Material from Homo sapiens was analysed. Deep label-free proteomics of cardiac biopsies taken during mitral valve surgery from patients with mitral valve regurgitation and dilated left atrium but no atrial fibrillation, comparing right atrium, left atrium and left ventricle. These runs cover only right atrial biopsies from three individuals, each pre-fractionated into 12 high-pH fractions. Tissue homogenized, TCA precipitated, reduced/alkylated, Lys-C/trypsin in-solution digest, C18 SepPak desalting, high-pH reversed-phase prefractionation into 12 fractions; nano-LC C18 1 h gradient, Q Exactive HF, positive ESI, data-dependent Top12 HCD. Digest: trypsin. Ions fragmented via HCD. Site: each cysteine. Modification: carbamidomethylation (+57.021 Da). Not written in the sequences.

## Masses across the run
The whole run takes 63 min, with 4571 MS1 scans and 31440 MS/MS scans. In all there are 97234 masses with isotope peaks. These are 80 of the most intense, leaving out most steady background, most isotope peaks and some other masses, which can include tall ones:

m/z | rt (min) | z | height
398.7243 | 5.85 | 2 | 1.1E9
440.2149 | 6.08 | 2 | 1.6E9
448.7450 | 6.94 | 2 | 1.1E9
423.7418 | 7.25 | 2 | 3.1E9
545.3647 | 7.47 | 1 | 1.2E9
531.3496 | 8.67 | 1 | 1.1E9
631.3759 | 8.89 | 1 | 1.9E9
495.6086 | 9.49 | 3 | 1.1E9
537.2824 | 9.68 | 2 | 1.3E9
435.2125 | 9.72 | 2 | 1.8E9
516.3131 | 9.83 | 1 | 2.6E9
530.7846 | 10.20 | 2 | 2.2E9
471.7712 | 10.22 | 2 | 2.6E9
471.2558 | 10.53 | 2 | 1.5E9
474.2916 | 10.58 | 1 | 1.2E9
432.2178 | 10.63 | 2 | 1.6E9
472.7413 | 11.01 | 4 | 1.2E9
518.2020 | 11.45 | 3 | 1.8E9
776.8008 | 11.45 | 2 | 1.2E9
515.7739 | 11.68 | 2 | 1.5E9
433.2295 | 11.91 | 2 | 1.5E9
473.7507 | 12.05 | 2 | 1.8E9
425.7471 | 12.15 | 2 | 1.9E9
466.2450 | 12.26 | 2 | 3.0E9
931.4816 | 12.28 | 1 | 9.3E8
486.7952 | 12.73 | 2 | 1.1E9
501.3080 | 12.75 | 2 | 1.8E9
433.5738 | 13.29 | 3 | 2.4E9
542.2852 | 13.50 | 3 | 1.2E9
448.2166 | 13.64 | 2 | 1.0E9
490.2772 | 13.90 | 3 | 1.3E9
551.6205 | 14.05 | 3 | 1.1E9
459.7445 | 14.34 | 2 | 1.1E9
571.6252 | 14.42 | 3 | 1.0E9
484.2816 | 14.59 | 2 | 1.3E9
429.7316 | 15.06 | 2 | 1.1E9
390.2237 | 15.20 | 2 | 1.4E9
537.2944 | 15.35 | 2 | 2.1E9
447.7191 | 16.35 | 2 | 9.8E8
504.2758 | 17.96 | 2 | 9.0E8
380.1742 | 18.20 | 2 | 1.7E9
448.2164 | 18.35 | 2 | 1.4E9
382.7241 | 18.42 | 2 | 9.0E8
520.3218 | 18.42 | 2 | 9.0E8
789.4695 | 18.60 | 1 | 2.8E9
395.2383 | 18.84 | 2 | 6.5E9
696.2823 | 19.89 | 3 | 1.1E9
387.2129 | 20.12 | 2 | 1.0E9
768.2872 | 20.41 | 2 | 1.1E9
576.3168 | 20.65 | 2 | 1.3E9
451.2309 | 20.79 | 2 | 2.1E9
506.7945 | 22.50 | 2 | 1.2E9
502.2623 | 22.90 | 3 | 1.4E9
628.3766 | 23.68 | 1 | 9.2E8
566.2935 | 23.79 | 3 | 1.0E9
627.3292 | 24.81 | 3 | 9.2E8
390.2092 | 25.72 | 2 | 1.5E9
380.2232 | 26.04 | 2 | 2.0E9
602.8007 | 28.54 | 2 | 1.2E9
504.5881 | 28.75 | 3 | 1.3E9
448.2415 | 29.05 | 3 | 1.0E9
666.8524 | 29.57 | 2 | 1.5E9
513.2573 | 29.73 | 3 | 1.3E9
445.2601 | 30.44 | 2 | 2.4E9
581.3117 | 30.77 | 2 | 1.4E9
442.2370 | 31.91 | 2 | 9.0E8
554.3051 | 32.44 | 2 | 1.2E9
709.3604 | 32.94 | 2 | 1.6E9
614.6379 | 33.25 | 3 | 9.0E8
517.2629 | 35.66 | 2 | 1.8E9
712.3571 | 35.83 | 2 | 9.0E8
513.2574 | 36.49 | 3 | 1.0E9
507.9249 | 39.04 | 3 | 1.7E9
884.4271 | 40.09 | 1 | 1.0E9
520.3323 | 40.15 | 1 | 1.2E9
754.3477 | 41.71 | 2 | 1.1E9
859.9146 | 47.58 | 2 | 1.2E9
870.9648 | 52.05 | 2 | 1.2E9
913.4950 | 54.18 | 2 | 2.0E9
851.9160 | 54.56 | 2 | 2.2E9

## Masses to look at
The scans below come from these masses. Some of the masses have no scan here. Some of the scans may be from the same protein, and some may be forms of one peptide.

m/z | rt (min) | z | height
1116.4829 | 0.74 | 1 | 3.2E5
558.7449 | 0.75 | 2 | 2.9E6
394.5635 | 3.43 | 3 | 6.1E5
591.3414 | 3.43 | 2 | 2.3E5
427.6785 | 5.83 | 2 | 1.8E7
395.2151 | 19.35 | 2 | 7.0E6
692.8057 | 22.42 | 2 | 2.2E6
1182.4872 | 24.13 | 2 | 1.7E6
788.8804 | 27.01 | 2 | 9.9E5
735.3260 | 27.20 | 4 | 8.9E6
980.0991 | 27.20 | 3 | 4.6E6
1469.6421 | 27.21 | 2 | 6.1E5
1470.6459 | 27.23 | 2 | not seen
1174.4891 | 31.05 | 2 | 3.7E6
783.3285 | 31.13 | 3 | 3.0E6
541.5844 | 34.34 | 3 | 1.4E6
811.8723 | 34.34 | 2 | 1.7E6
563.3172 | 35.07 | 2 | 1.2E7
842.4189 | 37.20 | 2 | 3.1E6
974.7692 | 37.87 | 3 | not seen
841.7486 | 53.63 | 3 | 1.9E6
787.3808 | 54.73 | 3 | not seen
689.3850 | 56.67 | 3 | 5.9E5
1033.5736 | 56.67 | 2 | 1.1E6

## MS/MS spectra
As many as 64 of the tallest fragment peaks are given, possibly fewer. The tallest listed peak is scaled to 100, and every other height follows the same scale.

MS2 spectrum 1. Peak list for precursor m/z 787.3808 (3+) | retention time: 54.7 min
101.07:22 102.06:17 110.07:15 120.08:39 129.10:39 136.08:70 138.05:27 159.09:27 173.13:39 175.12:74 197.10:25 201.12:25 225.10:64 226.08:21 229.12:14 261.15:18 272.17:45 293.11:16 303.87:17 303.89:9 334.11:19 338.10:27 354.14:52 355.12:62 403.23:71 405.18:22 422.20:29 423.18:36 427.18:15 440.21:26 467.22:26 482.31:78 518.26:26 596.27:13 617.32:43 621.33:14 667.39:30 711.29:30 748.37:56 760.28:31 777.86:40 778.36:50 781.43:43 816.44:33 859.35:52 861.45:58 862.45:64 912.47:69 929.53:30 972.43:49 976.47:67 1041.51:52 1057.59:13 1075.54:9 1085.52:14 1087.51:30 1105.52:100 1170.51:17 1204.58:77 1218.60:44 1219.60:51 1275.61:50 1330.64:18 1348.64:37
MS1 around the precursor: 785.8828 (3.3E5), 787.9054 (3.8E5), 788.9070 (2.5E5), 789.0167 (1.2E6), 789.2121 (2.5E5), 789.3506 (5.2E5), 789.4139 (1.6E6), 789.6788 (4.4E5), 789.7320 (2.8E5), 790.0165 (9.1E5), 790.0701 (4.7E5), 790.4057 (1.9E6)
Peak identities: y1 = 175.12, y2 = 272.17, y4 = 482.31, y6 = 667.39, y7 = 781.43, y8 = 912.47, y9 = 1041.51, y10 = 1204.58, y11 = 1275.61, b3 = 334.11, b7 = 760.28, b8 = 859.35, b9 = 972.43, b10 = 1085.52, int PEAE = 427.18, Imm-Q = 101.07, Imm-E = 102.06, Imm-Y = 136.08
Possible identities:
* AM[Oxidation]DPEAEVLLAYEMNGQPLPR - 99%
From: Sulfite oxidase, mitochondrial (SUOX, P51687)

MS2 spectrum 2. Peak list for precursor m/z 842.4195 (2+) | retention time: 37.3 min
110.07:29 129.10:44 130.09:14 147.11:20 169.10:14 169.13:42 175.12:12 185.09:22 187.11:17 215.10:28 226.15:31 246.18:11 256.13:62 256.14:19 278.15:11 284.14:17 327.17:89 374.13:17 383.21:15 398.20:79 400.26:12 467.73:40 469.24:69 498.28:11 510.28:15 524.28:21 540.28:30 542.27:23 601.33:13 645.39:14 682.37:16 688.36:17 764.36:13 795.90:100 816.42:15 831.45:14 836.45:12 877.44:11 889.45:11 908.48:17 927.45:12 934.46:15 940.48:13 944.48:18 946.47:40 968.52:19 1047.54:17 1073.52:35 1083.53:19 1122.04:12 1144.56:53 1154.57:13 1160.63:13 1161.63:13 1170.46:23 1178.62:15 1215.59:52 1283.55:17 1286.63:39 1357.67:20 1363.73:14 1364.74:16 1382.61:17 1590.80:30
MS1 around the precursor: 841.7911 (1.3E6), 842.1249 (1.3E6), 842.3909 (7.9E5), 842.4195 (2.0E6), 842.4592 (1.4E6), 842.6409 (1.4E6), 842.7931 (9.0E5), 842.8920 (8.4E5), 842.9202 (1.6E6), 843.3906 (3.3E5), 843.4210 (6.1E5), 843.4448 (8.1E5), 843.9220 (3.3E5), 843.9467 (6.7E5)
Peak identities: y1 = 147.11, y2 = 246.18, y4 = 400.26, y6 = 601.33, y7 = 688.36, y8 = 816.42, y9 = 944.48, y10 = 1073.52, y11 = 1144.56, y12 = 1215.59, y13 = 1286.63, y14 = 1357.67, b2 = 185.09, b3 = 256.13, b4 = 327.17, b5 = 398.20, b6 = 469.24, b7 = 540.28, y1-H2O = 129.10, y1-NH3 = 130.09, y9-NH3 = 927.45
Possible identities:
* [Acetyl]-AAAAAAAAEQQSSNGPVK - 99%
From: Beta-sarcoglycan (SGCB, Q16585)

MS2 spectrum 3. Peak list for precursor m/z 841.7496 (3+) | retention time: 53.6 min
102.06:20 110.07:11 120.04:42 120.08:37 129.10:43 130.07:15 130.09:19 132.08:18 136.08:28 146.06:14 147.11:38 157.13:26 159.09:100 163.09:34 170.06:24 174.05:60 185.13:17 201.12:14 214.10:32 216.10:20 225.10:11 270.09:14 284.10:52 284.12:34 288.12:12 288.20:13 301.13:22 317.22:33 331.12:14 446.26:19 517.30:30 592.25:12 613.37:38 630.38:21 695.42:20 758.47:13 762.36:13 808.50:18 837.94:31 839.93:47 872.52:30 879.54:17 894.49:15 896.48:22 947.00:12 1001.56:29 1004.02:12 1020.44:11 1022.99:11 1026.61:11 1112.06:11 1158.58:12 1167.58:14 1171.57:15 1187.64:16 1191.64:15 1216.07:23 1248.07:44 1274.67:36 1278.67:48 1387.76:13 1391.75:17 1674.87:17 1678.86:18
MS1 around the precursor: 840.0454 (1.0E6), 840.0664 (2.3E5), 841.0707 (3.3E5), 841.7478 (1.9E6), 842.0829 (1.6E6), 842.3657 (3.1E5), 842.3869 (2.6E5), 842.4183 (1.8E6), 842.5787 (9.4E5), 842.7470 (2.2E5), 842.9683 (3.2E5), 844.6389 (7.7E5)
Peak identities: y1 = 147.11, y3 = 317.22, y4 = 446.26, y5 = 517.30, y6 = 630.38, y7 = 758.47, y8 = 872.52, y9 = 1001.56, y10 = 1191.64, y11 = 1278.67, y12 = 1391.75, y15 = 1678.86, y15^2+ = 839.93, y16^2+ = 896.48, y17^2+ = 947.00, y18^2+ = 1004.02, y20^2+ = 1112.06, b2 = 301.13, y1-H2O = 129.10, y1-NH3 = 130.09, b2-NH3 = 284.10, int LA-CO = 157.13, int LA = 185.13, int IS = 201.12, int NT = 216.10, int GTE = 288.12, int NTD = 331.12, Imm-E = 102.06, Imm-W = 159.09
Possible identities:
* WNTDNTLGTEISW[Trp->Kynurenin]ENKLAEGLK - 80%
From: Isoform 2 of Non-selective voltage-gated ion channel VDAC3 (VDAC3, Q9Y277-2) (or a close relative), if the peptide is right

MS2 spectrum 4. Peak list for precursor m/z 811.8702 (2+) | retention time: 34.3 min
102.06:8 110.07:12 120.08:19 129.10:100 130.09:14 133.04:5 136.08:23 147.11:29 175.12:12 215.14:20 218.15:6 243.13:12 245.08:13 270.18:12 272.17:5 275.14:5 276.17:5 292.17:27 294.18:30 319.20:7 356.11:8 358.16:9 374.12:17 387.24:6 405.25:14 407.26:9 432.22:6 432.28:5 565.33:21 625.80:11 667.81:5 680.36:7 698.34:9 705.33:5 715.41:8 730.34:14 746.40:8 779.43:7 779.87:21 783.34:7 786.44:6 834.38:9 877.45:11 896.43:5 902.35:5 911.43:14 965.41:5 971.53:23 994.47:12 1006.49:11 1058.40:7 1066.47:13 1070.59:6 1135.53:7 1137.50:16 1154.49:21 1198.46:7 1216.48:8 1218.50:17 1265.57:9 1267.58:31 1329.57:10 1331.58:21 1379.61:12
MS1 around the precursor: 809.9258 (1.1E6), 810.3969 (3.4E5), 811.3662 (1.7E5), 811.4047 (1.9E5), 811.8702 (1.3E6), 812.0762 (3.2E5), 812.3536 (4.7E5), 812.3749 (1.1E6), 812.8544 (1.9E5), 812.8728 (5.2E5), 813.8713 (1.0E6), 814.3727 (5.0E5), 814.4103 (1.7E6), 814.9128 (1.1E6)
Peak identities: y1 = 147.11, y2 = 294.18, y3 = 407.26, y5 = 565.33, y6 = 680.36, y8 = 911.43, y10 = 1218.50, y11 = 1331.58, y12^2+ = 730.34, b2 = 292.17, b3 = 405.25, b8 = 1058.40, b10 = 1216.48, b11 = 1329.57, y1-H2O = 129.10, y1-NH3 = 130.09, y2-H2O = 276.17, y10-CH4SO = 1154.49, y11-CH4SO = 1267.58, y12-CH4SO^2+ = 698.34, b2-NH3 = 275.14, b3-H2O = 387.24, b10-H2O = 1198.46, b11-CH4SO = 1265.57, Imm-F = 120.08, Imm-C(cam) = 133.04, Imm-Y = 136.08
Possible identities:
* YKLCM[Oxidation]CADGTLFK - 99%
From: Beta-sarcoglycan (SGCB, Q16585)

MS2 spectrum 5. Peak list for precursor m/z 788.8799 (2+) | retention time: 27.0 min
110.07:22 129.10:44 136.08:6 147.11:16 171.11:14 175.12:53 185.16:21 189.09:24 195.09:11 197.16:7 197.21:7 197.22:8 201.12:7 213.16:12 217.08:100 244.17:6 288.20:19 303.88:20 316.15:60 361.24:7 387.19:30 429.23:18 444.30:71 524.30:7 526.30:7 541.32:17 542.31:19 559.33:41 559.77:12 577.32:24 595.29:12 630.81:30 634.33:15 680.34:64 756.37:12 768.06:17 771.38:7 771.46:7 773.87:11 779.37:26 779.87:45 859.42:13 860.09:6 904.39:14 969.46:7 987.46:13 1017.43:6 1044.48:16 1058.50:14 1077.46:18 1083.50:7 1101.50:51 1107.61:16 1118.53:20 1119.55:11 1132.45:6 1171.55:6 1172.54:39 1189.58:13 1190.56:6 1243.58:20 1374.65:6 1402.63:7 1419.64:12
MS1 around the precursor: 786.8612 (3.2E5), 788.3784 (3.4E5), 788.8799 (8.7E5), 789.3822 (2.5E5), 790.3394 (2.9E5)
Peak identities: y1 = 175.12, y2 = 288.20, y3 = 444.30, y4 = 559.33, y10 = 1118.53, y10^2+ = 559.77, y11 = 1189.58, y11^2+ = 595.29, y12^2+ = 630.81, y13^2+ = 680.34, b2 = 217.08, b3 = 316.15, b4 = 387.19, b11 = 1017.43, b12 = 1132.45, y4-H2O = 541.32, y8-NH3 = 987.46, y9-NH3 = 1044.48, y10-NH3 = 1101.50, y11-H2O = 1171.55, y11-NH3 = 1172.54, y12-NH3 = 1243.58, a2 = 189.09, precursor-H2O^2+ = 779.37, precursor-NH3^2+ = 779.87, int VA = 171.11
Possible identities:
* SEVAAGGGSWDDRLR selected as M+1 - 99%
From: Microtubule-associated protein 1S (MAP1S, Q66K74)

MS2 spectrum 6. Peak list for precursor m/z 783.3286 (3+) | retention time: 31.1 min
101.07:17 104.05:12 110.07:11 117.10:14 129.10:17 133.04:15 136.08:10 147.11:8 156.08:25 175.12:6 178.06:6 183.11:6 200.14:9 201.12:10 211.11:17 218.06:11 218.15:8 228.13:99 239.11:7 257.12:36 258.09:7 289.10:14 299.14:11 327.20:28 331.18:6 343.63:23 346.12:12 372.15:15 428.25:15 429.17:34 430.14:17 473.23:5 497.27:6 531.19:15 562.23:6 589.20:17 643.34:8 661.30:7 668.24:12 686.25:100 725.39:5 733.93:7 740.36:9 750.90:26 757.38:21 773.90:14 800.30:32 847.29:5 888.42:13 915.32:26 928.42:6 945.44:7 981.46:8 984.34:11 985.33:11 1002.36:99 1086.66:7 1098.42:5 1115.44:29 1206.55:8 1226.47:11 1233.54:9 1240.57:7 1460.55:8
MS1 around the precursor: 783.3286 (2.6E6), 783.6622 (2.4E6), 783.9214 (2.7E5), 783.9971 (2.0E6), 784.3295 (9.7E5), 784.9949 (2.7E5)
Peak identities: y1 = 156.08, y2 = 257.12, y3 = 372.15, y4 = 429.17, y5 = 589.20, y6 = 686.25, y6^2+ = 343.63, y7 = 800.30, y8 = 915.32, y9 = 1002.36, y10 = 1115.44, y13 = 1460.55, b2 = 228.13, b3 = 327.20, b4 = 428.25, b6 = 643.34, b7 = 757.38, b8 = 888.42, b9 = 945.44, b11 = 1233.54, y2-H2O = 239.11, y3-NH3^2+ = 178.06, y6-H2O = 668.24, y9-H2O = 984.34, y9-NH3 = 985.33, y10-NH3 = 1098.42, y11-NH3 = 1226.47, b2-NH3 = 211.11, b5-H2O = 497.27, b7-NH3 = 740.36, b9-NH3 = 928.42, a2 = 200.14, int VT-H2O = 183.11, int VT = 201.12, int GC = 218.06, int PC = 258.09, int CQ = 289.10, int GCQ = 346.12, int PCGN[Deamidated] = 430.14, int PCGN[Deamidated]T = 531.19, Imm-Q = 101.07, Imm-M = 104.05, Imm-H = 110.07, Imm-C(cam) = 133.04
Possible identities:
* VQVTSQNMGCQISDNPCGN[Deamidated]TH - 99%
From: Beta-sarcoglycan (SGCB, Q16585)

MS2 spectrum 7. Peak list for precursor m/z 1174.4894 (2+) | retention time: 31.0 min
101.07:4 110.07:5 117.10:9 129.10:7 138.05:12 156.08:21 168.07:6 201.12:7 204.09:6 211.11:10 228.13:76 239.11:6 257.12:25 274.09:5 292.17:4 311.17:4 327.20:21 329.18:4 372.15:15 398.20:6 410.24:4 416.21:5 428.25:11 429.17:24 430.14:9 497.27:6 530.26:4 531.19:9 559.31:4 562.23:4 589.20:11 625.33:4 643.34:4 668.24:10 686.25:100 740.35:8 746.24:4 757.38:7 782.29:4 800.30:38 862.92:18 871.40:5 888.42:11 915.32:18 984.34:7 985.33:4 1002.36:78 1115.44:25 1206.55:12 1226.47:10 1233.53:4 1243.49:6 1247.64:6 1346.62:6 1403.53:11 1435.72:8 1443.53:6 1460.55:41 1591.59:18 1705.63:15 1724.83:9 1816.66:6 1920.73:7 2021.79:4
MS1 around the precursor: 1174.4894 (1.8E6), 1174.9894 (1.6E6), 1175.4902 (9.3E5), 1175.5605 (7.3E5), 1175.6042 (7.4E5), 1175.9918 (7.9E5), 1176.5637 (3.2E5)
The same neutral mass as scan 6, in a different charge state and at about the same time. Shared peaks include scan 6's y4, y5, y6, y7, y8, y9, y10 and y13.
Peak identities: y1 = 156.08, y2 = 257.12, y3 = 372.15, y4 = 429.17, y5 = 589.20, y6 = 686.25, y7 = 800.30, y8 = 915.32, y9 = 1002.36, y10 = 1115.44, y11 = 1243.49, y12 = 1403.53, y13 = 1460.55, y14 = 1591.59, y15 = 1705.63, y17 = 1920.73, b2 = 228.13, b3 = 327.20, b4 = 428.25, b6 = 643.34, b7 = 757.38, b8 = 888.42, b11 = 1233.53, b12 = 1346.62, y2-H2O = 239.11, y6-H2O = 668.24, y7-H2O = 782.29, y9-H2O = 984.34, y9-NH3 = 985.33, y11-NH3 = 1226.47, y13-NH3 = 1443.53, y16-NH3 = 1816.66, b2-NH3 = 211.11, b4-H2O = 410.24, b5-H2O = 497.27, b6-H2O = 625.33, b7-NH3 = 740.35, b8-NH3 = 871.40, int VT = 201.12, int QVT-H2O = 311.17, int QVT = 329.18, int QVTS = 416.21, int PCGN[Deamidated] = 430.14, int PCGN[Deamidated]T = 531.19, Imm-Q = 101.07, Imm-H = 110.07
Possible identities:
* VQVTSQNMGCQISDNPCGN[Deamidated]TH - 99%
From: Beta-sarcoglycan (SGCB, Q16585)

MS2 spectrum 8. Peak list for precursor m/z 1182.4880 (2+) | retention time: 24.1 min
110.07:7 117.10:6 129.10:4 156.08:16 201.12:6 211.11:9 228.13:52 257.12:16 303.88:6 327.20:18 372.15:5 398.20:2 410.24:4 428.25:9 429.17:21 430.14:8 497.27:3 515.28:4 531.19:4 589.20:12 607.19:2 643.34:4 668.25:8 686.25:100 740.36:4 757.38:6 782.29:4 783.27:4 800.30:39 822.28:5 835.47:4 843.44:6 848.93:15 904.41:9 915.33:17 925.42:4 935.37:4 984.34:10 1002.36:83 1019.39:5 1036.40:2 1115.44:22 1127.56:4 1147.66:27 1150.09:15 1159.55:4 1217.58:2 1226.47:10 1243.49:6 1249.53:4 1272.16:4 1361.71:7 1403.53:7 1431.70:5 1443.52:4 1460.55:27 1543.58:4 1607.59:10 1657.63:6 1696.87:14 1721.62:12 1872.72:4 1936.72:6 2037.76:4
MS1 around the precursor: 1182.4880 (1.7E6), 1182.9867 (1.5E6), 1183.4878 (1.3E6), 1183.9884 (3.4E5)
Against scan 7, the neutral mass is about 16.00 Da heavier. Recurring here: that scan's y6, y7, y8, y9, y10, y11, y12 and y13. Moved by the same mass: scan 7's b8 to 904.41, b11 to 1249.53, y14 to 1607.59, y15 to 1721.62, y17 to 1936.72.
Peak identities: y1 = 156.08, y2 = 257.12, y3 = 372.15, y4 = 429.17, y5 = 589.20, y6 = 686.25, y7 = 800.30, y8 = 915.33, y9 = 1002.36, y10 = 1115.44, y11 = 1243.49, y12 = 1403.53, y13 = 1460.55, y14 = 1607.59, y15 = 1721.62, y17 = 1936.72, y18 = 2037.76, y18^2+ = 1019.39, b2 = 228.13, b3 = 327.20, b4 = 428.25, b5 = 515.28, b6 = 643.34, b7 = 757.38, b8 = 904.41, b11 = 1249.53, y6-H2O = 668.25, y7-H2O = 782.29, y7-NH3 = 783.27, y9-H2O = 984.34, y11-NH3 = 1226.47, y13-NH3 = 1443.52, y14-CH4SO = 1543.58, y15-CH4SO = 1657.63, y17-CH4SO = 1872.72, b2-NH3 = 211.11, b4-H2O = 410.24, b5-H2O = 497.27, b7-NH3 = 740.36, int VT = 201.12, int PCGN[Deamidated] = 430.14, int PCGN[Deamidated]T = 531.19, Imm-H = 110.07
Possible identities:
* VQVTSQNM[Oxidation]GCQISDNPCGN[Deamidated]TH - 99%
From: Beta-sarcoglycan (SGCB, Q16585)

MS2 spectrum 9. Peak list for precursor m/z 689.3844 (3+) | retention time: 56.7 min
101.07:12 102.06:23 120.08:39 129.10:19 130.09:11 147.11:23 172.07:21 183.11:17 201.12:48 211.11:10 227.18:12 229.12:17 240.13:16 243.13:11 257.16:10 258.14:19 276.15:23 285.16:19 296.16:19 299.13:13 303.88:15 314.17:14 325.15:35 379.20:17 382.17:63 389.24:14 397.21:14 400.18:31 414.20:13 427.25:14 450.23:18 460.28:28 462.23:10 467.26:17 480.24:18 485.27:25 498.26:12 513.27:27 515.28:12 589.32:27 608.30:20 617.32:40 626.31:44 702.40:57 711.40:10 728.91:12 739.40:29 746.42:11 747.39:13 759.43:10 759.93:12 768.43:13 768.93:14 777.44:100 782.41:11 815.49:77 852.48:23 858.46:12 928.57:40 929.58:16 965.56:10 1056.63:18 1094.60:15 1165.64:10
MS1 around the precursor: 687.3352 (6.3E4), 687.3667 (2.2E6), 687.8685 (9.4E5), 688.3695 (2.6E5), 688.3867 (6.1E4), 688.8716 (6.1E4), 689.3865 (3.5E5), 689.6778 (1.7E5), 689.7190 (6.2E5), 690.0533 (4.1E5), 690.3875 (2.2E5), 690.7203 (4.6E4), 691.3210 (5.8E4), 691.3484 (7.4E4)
Peak identities: y1 = 147.11, y2 = 276.15, y3 = 389.24, y4 = 460.28, y5 = 589.32, y6 = 702.40, y7 = 815.49, y8 = 928.57, y9 = 1056.63, y13^2+ = 728.91, y14^2+ = 777.44, b2 = 229.12, b4 = 400.18, b5 = 513.27, y1-H2O = 129.10, y1-NH3 = 130.09, y2-H2O = 258.14, y14-H2O^2+ = 768.43, y14-NH3^2+ = 768.93, b2-H2O = 211.11, b3-H2O = 325.15, b4-H2O = 382.17, a1 = 102.06, a2 = 201.12, a5 = 485.27, int NG = 172.07, int IL = 227.18, int LE = 243.13, int NGI = 285.16, int PPT = 296.16, int LEA = 314.17, int PPTT = 397.21, int LLEA = 427.25, int PPTTT = 498.26, int PPTTTQ = 626.31, Imm-Q = 101.07
Possible identities:
* EVNGIPPTTTQILLEALEK - 99%
From: Receptor-type tyrosine-protein phosphatase S (PTPRS, Q13332)

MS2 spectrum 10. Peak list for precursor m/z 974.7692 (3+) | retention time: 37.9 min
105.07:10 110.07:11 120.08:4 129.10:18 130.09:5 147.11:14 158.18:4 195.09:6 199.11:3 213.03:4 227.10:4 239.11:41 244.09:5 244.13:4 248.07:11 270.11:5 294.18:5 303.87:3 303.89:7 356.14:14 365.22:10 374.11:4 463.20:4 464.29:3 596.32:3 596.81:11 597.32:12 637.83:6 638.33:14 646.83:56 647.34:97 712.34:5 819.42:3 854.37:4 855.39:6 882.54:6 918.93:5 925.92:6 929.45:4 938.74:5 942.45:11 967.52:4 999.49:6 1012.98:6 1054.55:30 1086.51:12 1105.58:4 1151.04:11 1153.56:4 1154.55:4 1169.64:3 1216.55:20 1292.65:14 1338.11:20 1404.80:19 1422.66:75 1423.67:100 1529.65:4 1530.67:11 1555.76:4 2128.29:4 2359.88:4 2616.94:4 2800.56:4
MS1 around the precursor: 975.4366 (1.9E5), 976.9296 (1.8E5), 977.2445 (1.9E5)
Peak identities: y1 = 147.11, y8 = 819.42, y11 = 1105.58, y15 = 1555.76, y18^2+ = 918.93, y20^2+ = 1012.98, y21^2+ = 1086.51, y22^2+ = 1151.04, y23^2+ = 1216.55, y26^2+ = 1338.11, b2 = 248.07, y1-H2O = 129.10, y1-NH3 = 130.09, b4-H2O = 374.11, Imm-H = 110.07, Imm-F = 120.08
Possible identities:
* SCSGVMEFSTSGHAYTDTGKASGNLETK - 90%
From: Isoform 2 of Non-selective voltage-gated ion channel VDAC3 (VDAC3, Q9Y277-2)

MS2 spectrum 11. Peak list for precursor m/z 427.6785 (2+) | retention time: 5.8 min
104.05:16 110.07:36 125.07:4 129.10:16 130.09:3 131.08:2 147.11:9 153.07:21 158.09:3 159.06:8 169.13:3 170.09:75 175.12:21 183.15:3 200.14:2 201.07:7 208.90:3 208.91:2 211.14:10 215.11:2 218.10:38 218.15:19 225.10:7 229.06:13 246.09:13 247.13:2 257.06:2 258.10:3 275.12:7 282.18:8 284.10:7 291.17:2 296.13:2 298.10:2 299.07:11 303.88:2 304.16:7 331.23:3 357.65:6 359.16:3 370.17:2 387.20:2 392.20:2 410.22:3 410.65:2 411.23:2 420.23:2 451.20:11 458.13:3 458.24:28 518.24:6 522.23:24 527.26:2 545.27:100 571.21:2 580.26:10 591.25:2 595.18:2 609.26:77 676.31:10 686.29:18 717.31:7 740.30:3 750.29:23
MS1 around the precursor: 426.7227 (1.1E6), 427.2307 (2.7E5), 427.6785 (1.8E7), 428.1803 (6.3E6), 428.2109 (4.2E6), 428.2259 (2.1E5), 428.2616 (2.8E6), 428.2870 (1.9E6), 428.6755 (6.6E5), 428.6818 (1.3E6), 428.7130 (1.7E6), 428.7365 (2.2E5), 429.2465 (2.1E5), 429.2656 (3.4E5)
Peak identities: y1 = 175.12, y2 = 304.16, y3 = 451.20, y4 = 522.23, y5 = 609.26, y6 = 740.30, b2 = 246.09, y1-NH3 = 158.09, y3-CH4SO = 387.20, y4-CH4SO = 458.24, y5-CH4SO = 545.27, y5-H2O = 591.25, y5-H2O^2+ = 296.13, y6-CH4SO = 676.31, b2-NH3 = 229.06, a2 = 218.10, Imm-M = 104.05
Possible identities:
* NMSAM[Oxidation]ER - 99%
From: Actin-related protein 2/3 complex subunit 1A (ARPC1A, Q92747)

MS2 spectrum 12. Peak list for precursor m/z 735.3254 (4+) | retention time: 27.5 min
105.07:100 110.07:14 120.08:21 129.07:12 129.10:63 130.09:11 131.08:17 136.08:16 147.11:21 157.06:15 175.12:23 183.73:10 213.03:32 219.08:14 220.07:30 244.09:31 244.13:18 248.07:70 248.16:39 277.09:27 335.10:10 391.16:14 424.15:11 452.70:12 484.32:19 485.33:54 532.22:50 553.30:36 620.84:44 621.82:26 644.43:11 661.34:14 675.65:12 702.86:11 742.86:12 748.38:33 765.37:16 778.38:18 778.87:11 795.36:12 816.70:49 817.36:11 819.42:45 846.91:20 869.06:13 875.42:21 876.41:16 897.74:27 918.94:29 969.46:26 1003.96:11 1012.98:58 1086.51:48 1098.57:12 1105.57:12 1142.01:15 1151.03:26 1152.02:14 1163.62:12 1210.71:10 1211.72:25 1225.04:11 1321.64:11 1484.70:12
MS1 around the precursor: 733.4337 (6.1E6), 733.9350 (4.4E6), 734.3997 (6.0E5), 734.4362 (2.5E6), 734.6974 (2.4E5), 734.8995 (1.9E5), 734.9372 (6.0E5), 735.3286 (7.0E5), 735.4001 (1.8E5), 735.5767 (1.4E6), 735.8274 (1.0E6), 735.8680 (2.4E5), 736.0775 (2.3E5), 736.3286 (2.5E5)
Against scan 10, the neutral mass is about 15.99 Da heavier. The peaks in common include that scan's b2, y1, y8, y11, y18^2+, y20^2+, y21^2+ and y22^2+.
Peak identities: y1 = 147.11, y2 = 248.16, y6 = 661.34, y7 = 748.38, y8 = 819.42, y11 = 1105.57, y11^2+ = 553.30, y13 = 1321.64, y14 = 1484.70, y14^2+ = 742.86, y15^2+ = 778.38, y16^2+ = 846.91, y17^2+ = 875.42, y18^2+ = 918.94, y19^2+ = 969.46, y20^2+ = 1012.98, y20^3+ = 675.65, y21^2+ = 1086.51, y22^2+ = 1151.03, y23^3+ = 816.70, y26^3+ = 897.74, b2 = 248.07, b3 = 335.10, y1-H2O = 129.10, y1-NH3 = 130.09, y20-H2O^2+ = 1003.96, y22-H2O^2+ = 1142.01, a2 = 220.07, int SGV = 244.13, int M[Oxidation]E = 277.09, int SGVM[Oxidation] = 391.16, int M[Oxidation]EF = 424.15, Imm-H = 110.07, Imm-F = 120.08, Imm-Y = 136.08
Possible identities:
* SCSGVM[Oxidation]EFSTSGHAYTDTGKASGNLETK - 99%
From: Isoform 2 of Non-selective voltage-gated ion channel VDAC3 (VDAC3, Q9Y277-2)

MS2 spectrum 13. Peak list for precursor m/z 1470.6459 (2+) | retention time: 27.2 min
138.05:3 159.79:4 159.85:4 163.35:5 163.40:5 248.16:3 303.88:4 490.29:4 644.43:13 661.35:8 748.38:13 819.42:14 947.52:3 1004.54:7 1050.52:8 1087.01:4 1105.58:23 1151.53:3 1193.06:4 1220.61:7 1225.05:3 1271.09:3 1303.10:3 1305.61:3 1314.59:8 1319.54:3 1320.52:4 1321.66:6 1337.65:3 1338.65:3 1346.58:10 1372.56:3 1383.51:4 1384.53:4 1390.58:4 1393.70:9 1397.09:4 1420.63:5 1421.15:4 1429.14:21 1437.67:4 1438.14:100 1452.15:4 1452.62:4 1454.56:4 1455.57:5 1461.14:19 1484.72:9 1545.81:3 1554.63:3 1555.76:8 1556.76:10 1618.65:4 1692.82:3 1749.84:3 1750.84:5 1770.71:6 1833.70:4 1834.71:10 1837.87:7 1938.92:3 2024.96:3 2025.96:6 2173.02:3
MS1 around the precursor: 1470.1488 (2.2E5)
Peak identities: y2 = 248.16, y4 = 490.29, y6 = 661.35, y7 = 748.38, y8 = 819.42, y9 = 947.52, y10 = 1004.54, y11 = 1105.58, y12 = 1220.61, y13 = 1321.66, y14 = 1484.72, y15 = 1555.76, y16 = 1692.82, y17 = 1749.84, y20 = 2024.96, b14 = 1454.56, b17 = 1833.70, b14-CH4SO = 1390.58, precursor-NH3^2+ = 1461.14, b14 13C = 1455.57, y15 13C = 1556.76, y17 13C = 1750.84, b17 13C = 1834.71, y20 13C = 2025.96
Possible identities:
* SCSGVM[Oxidation]EFSTSGHAYTDTGKASGNLETK selected as M+2 - 99%
From: Isoform 2 of Non-selective voltage-gated ion channel VDAC3 (VDAC3, Q9Y277-2)

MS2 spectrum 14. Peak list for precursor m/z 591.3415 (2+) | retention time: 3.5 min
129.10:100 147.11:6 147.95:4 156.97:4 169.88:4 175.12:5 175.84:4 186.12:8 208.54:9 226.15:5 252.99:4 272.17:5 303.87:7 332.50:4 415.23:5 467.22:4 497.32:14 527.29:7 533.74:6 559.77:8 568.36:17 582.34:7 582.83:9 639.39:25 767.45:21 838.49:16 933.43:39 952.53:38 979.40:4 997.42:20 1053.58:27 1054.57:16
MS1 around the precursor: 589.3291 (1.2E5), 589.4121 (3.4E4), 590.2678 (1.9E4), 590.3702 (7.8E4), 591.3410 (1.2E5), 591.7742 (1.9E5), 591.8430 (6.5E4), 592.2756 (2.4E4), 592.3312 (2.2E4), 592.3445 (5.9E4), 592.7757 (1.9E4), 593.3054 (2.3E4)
Peak identities: y1 = 175.12, y2 = 272.17, y4 = 497.32, y5 = 568.36, y6 = 639.39, y7 = 767.45, y8 = 838.49, y9 = 952.53, y10 = 1053.58, y10^2+ = 527.29, b4 = 415.23, precursor-H2O^2+ = 582.34, precursor-NH3^2+ = 582.83, int PK = 226.15
Possible identities:
* KTNAQAAPKPR - 99%
From: Microtubule-associated protein 1S (MAP1S, Q66K74)

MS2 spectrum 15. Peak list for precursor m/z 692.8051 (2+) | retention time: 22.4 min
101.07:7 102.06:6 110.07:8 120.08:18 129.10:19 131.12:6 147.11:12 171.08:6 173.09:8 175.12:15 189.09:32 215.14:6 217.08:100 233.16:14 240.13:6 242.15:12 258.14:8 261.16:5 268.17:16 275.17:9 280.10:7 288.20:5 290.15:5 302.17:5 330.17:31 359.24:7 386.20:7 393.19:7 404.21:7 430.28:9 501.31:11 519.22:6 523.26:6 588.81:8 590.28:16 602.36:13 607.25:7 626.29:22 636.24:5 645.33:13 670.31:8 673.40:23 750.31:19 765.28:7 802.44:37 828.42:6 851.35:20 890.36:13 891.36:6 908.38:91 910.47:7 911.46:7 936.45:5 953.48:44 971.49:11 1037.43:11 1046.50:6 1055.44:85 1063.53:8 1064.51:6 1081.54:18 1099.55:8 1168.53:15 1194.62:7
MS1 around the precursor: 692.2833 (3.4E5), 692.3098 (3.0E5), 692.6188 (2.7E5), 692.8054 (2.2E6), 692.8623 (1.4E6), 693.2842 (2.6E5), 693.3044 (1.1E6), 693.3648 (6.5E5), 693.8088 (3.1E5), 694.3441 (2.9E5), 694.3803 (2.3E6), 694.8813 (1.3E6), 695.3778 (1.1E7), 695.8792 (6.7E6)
Peak identities: y1 = 147.11, y2 = 275.17, y3 = 404.21, y5 = 590.28, y6 = 750.31, y7 = 851.35, y8 = 908.38, y9 = 1055.44, y10 = 1168.53, b2 = 217.08, b3 = 330.17, y1-H2O = 129.10, y2-NH3 = 258.14, y3-H2O = 386.20, y8-H2O = 890.36, y8-NH3 = 891.36, y9-H2O = 1037.43, y9-H2O^2+ = 519.22, a2 = 189.09, a3 = 302.17, int IF-CO = 233.16, int IF = 261.16, Imm-Q = 101.07, Imm-E = 102.06, Imm-F = 120.08
Possible identities:
* SEIFGTCGEEQK - 99%
From: Microtubule-actin cross-linking factor 1, isoforms 1/2/3/4/5 (MACF1, Q9UPN3)

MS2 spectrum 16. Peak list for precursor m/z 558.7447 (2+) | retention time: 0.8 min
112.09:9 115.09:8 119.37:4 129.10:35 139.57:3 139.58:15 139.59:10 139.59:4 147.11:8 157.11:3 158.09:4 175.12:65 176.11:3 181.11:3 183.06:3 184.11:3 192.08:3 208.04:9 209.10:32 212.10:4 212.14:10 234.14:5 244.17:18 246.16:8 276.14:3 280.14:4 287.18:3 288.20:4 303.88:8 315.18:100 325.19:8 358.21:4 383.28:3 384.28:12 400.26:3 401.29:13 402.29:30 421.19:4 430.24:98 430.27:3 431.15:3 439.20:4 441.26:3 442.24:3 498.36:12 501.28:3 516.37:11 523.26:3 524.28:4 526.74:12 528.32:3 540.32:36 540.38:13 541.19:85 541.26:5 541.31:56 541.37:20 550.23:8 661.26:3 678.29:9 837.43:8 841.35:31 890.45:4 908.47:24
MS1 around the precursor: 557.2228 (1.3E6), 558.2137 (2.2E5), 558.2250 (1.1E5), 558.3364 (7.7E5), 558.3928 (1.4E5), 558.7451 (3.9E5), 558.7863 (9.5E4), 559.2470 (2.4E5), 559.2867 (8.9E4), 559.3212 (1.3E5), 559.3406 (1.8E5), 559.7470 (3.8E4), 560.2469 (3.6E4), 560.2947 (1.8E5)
Peak identities: y1 = 147.11, y3 = 421.19, y4 = 550.23, y5 = 678.29, y6 = 841.35, b2 = 276.14, b3 = 439.20, y1-H2O = 129.10, y5-NH3 = 661.26, b2-CH4SO = 212.14, precursor-CH4SO^2+ = 526.74
Possible identities:
* M[Oxidation]KYQECNK - 90%
From: Serine/threonine-protein phosphatase 5 (PPP5C, P53041)

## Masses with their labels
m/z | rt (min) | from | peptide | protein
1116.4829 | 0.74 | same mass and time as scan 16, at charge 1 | M[Oxidation]KYQECNK | PPP5C
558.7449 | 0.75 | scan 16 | M[Oxidation]KYQECNK | PPP5C
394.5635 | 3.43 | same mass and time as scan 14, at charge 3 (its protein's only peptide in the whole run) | KTNAQAAPKPR | MAP1S (rests on one peptide)
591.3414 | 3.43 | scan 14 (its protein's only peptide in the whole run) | KTNAQAAPKPR | MAP1S (rests on one peptide)
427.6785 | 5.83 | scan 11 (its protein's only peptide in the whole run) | NMSAM[Oxidation]ER | ARPC1A (rests on one peptide)
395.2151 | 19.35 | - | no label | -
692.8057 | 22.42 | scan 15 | SEIFGTCGEEQK | MACF1
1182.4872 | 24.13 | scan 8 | VQVTSQNM[Oxidation]GCQISDNPCGN[Deamidated]TH | SGCB
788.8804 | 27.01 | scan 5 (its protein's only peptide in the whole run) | SEVAAGGGSWDDRLR selected as M+1 | MAP1S (rests on one peptide)
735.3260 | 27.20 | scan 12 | SCSGVM[Oxidation]EFSTSGHAYTDTGKASGNLETK | VDAC3
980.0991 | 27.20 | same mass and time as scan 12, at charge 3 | SCSGVM[Oxidation]EFSTSGHAYTDTGKASGNLETK | VDAC3
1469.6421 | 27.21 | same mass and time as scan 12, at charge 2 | SCSGVM[Oxidation]EFSTSGHAYTDTGKASGNLETK | VDAC3
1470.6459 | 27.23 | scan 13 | SCSGVM[Oxidation]EFSTSGHAYTDTGKASGNLETK selected as M+2 | VDAC3
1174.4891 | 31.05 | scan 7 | VQVTSQNMGCQISDNPCGN[Deamidated]TH | SGCB
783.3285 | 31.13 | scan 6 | VQVTSQNMGCQISDNPCGN[Deamidated]TH | SGCB
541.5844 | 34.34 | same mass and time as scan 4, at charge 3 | YKLCM[Oxidation]CADGTLFK | SGCB
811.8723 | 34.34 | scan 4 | YKLCM[Oxidation]CADGTLFK | SGCB
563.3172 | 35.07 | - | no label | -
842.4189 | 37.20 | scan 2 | [Acetyl]-AAAAAAAAEQQSSNGPVK | SGCB
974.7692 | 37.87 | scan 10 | SCSGVMEFSTSGHAYTDTGKASGNLETK | VDAC3
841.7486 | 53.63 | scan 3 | WNTDNTLGTEISW[Trp->Kynurenin]ENKLAEGLK (uncertain) | VDAC3 (or a close relative), if the peptide is right
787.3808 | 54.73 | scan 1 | AM[Oxidation]DPEAEVLLAYEMNGQPLPR | SUOX
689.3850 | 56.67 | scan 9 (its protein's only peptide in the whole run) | EVNGIPPTTTQILLEALEK | PTPRS (rests on one peptide)
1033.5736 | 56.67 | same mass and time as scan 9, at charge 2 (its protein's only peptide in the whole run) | EVNGIPPTTTQILLEALEK | PTPRS (rests on one peptide)

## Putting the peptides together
- Scans 2, 4, 6, 7 and 8: 3 peptides of Beta-sarcoglycan (SGCB, Q16585). These scans cover residues 2-19 and 285-318 of its 318 residues.
- Scans 5 and 14: 2 peptides of Microtubule-associated protein 1S (MAP1S, Q66K74). These scans cover residues 313-327 and 553-563 of its 1059 residues.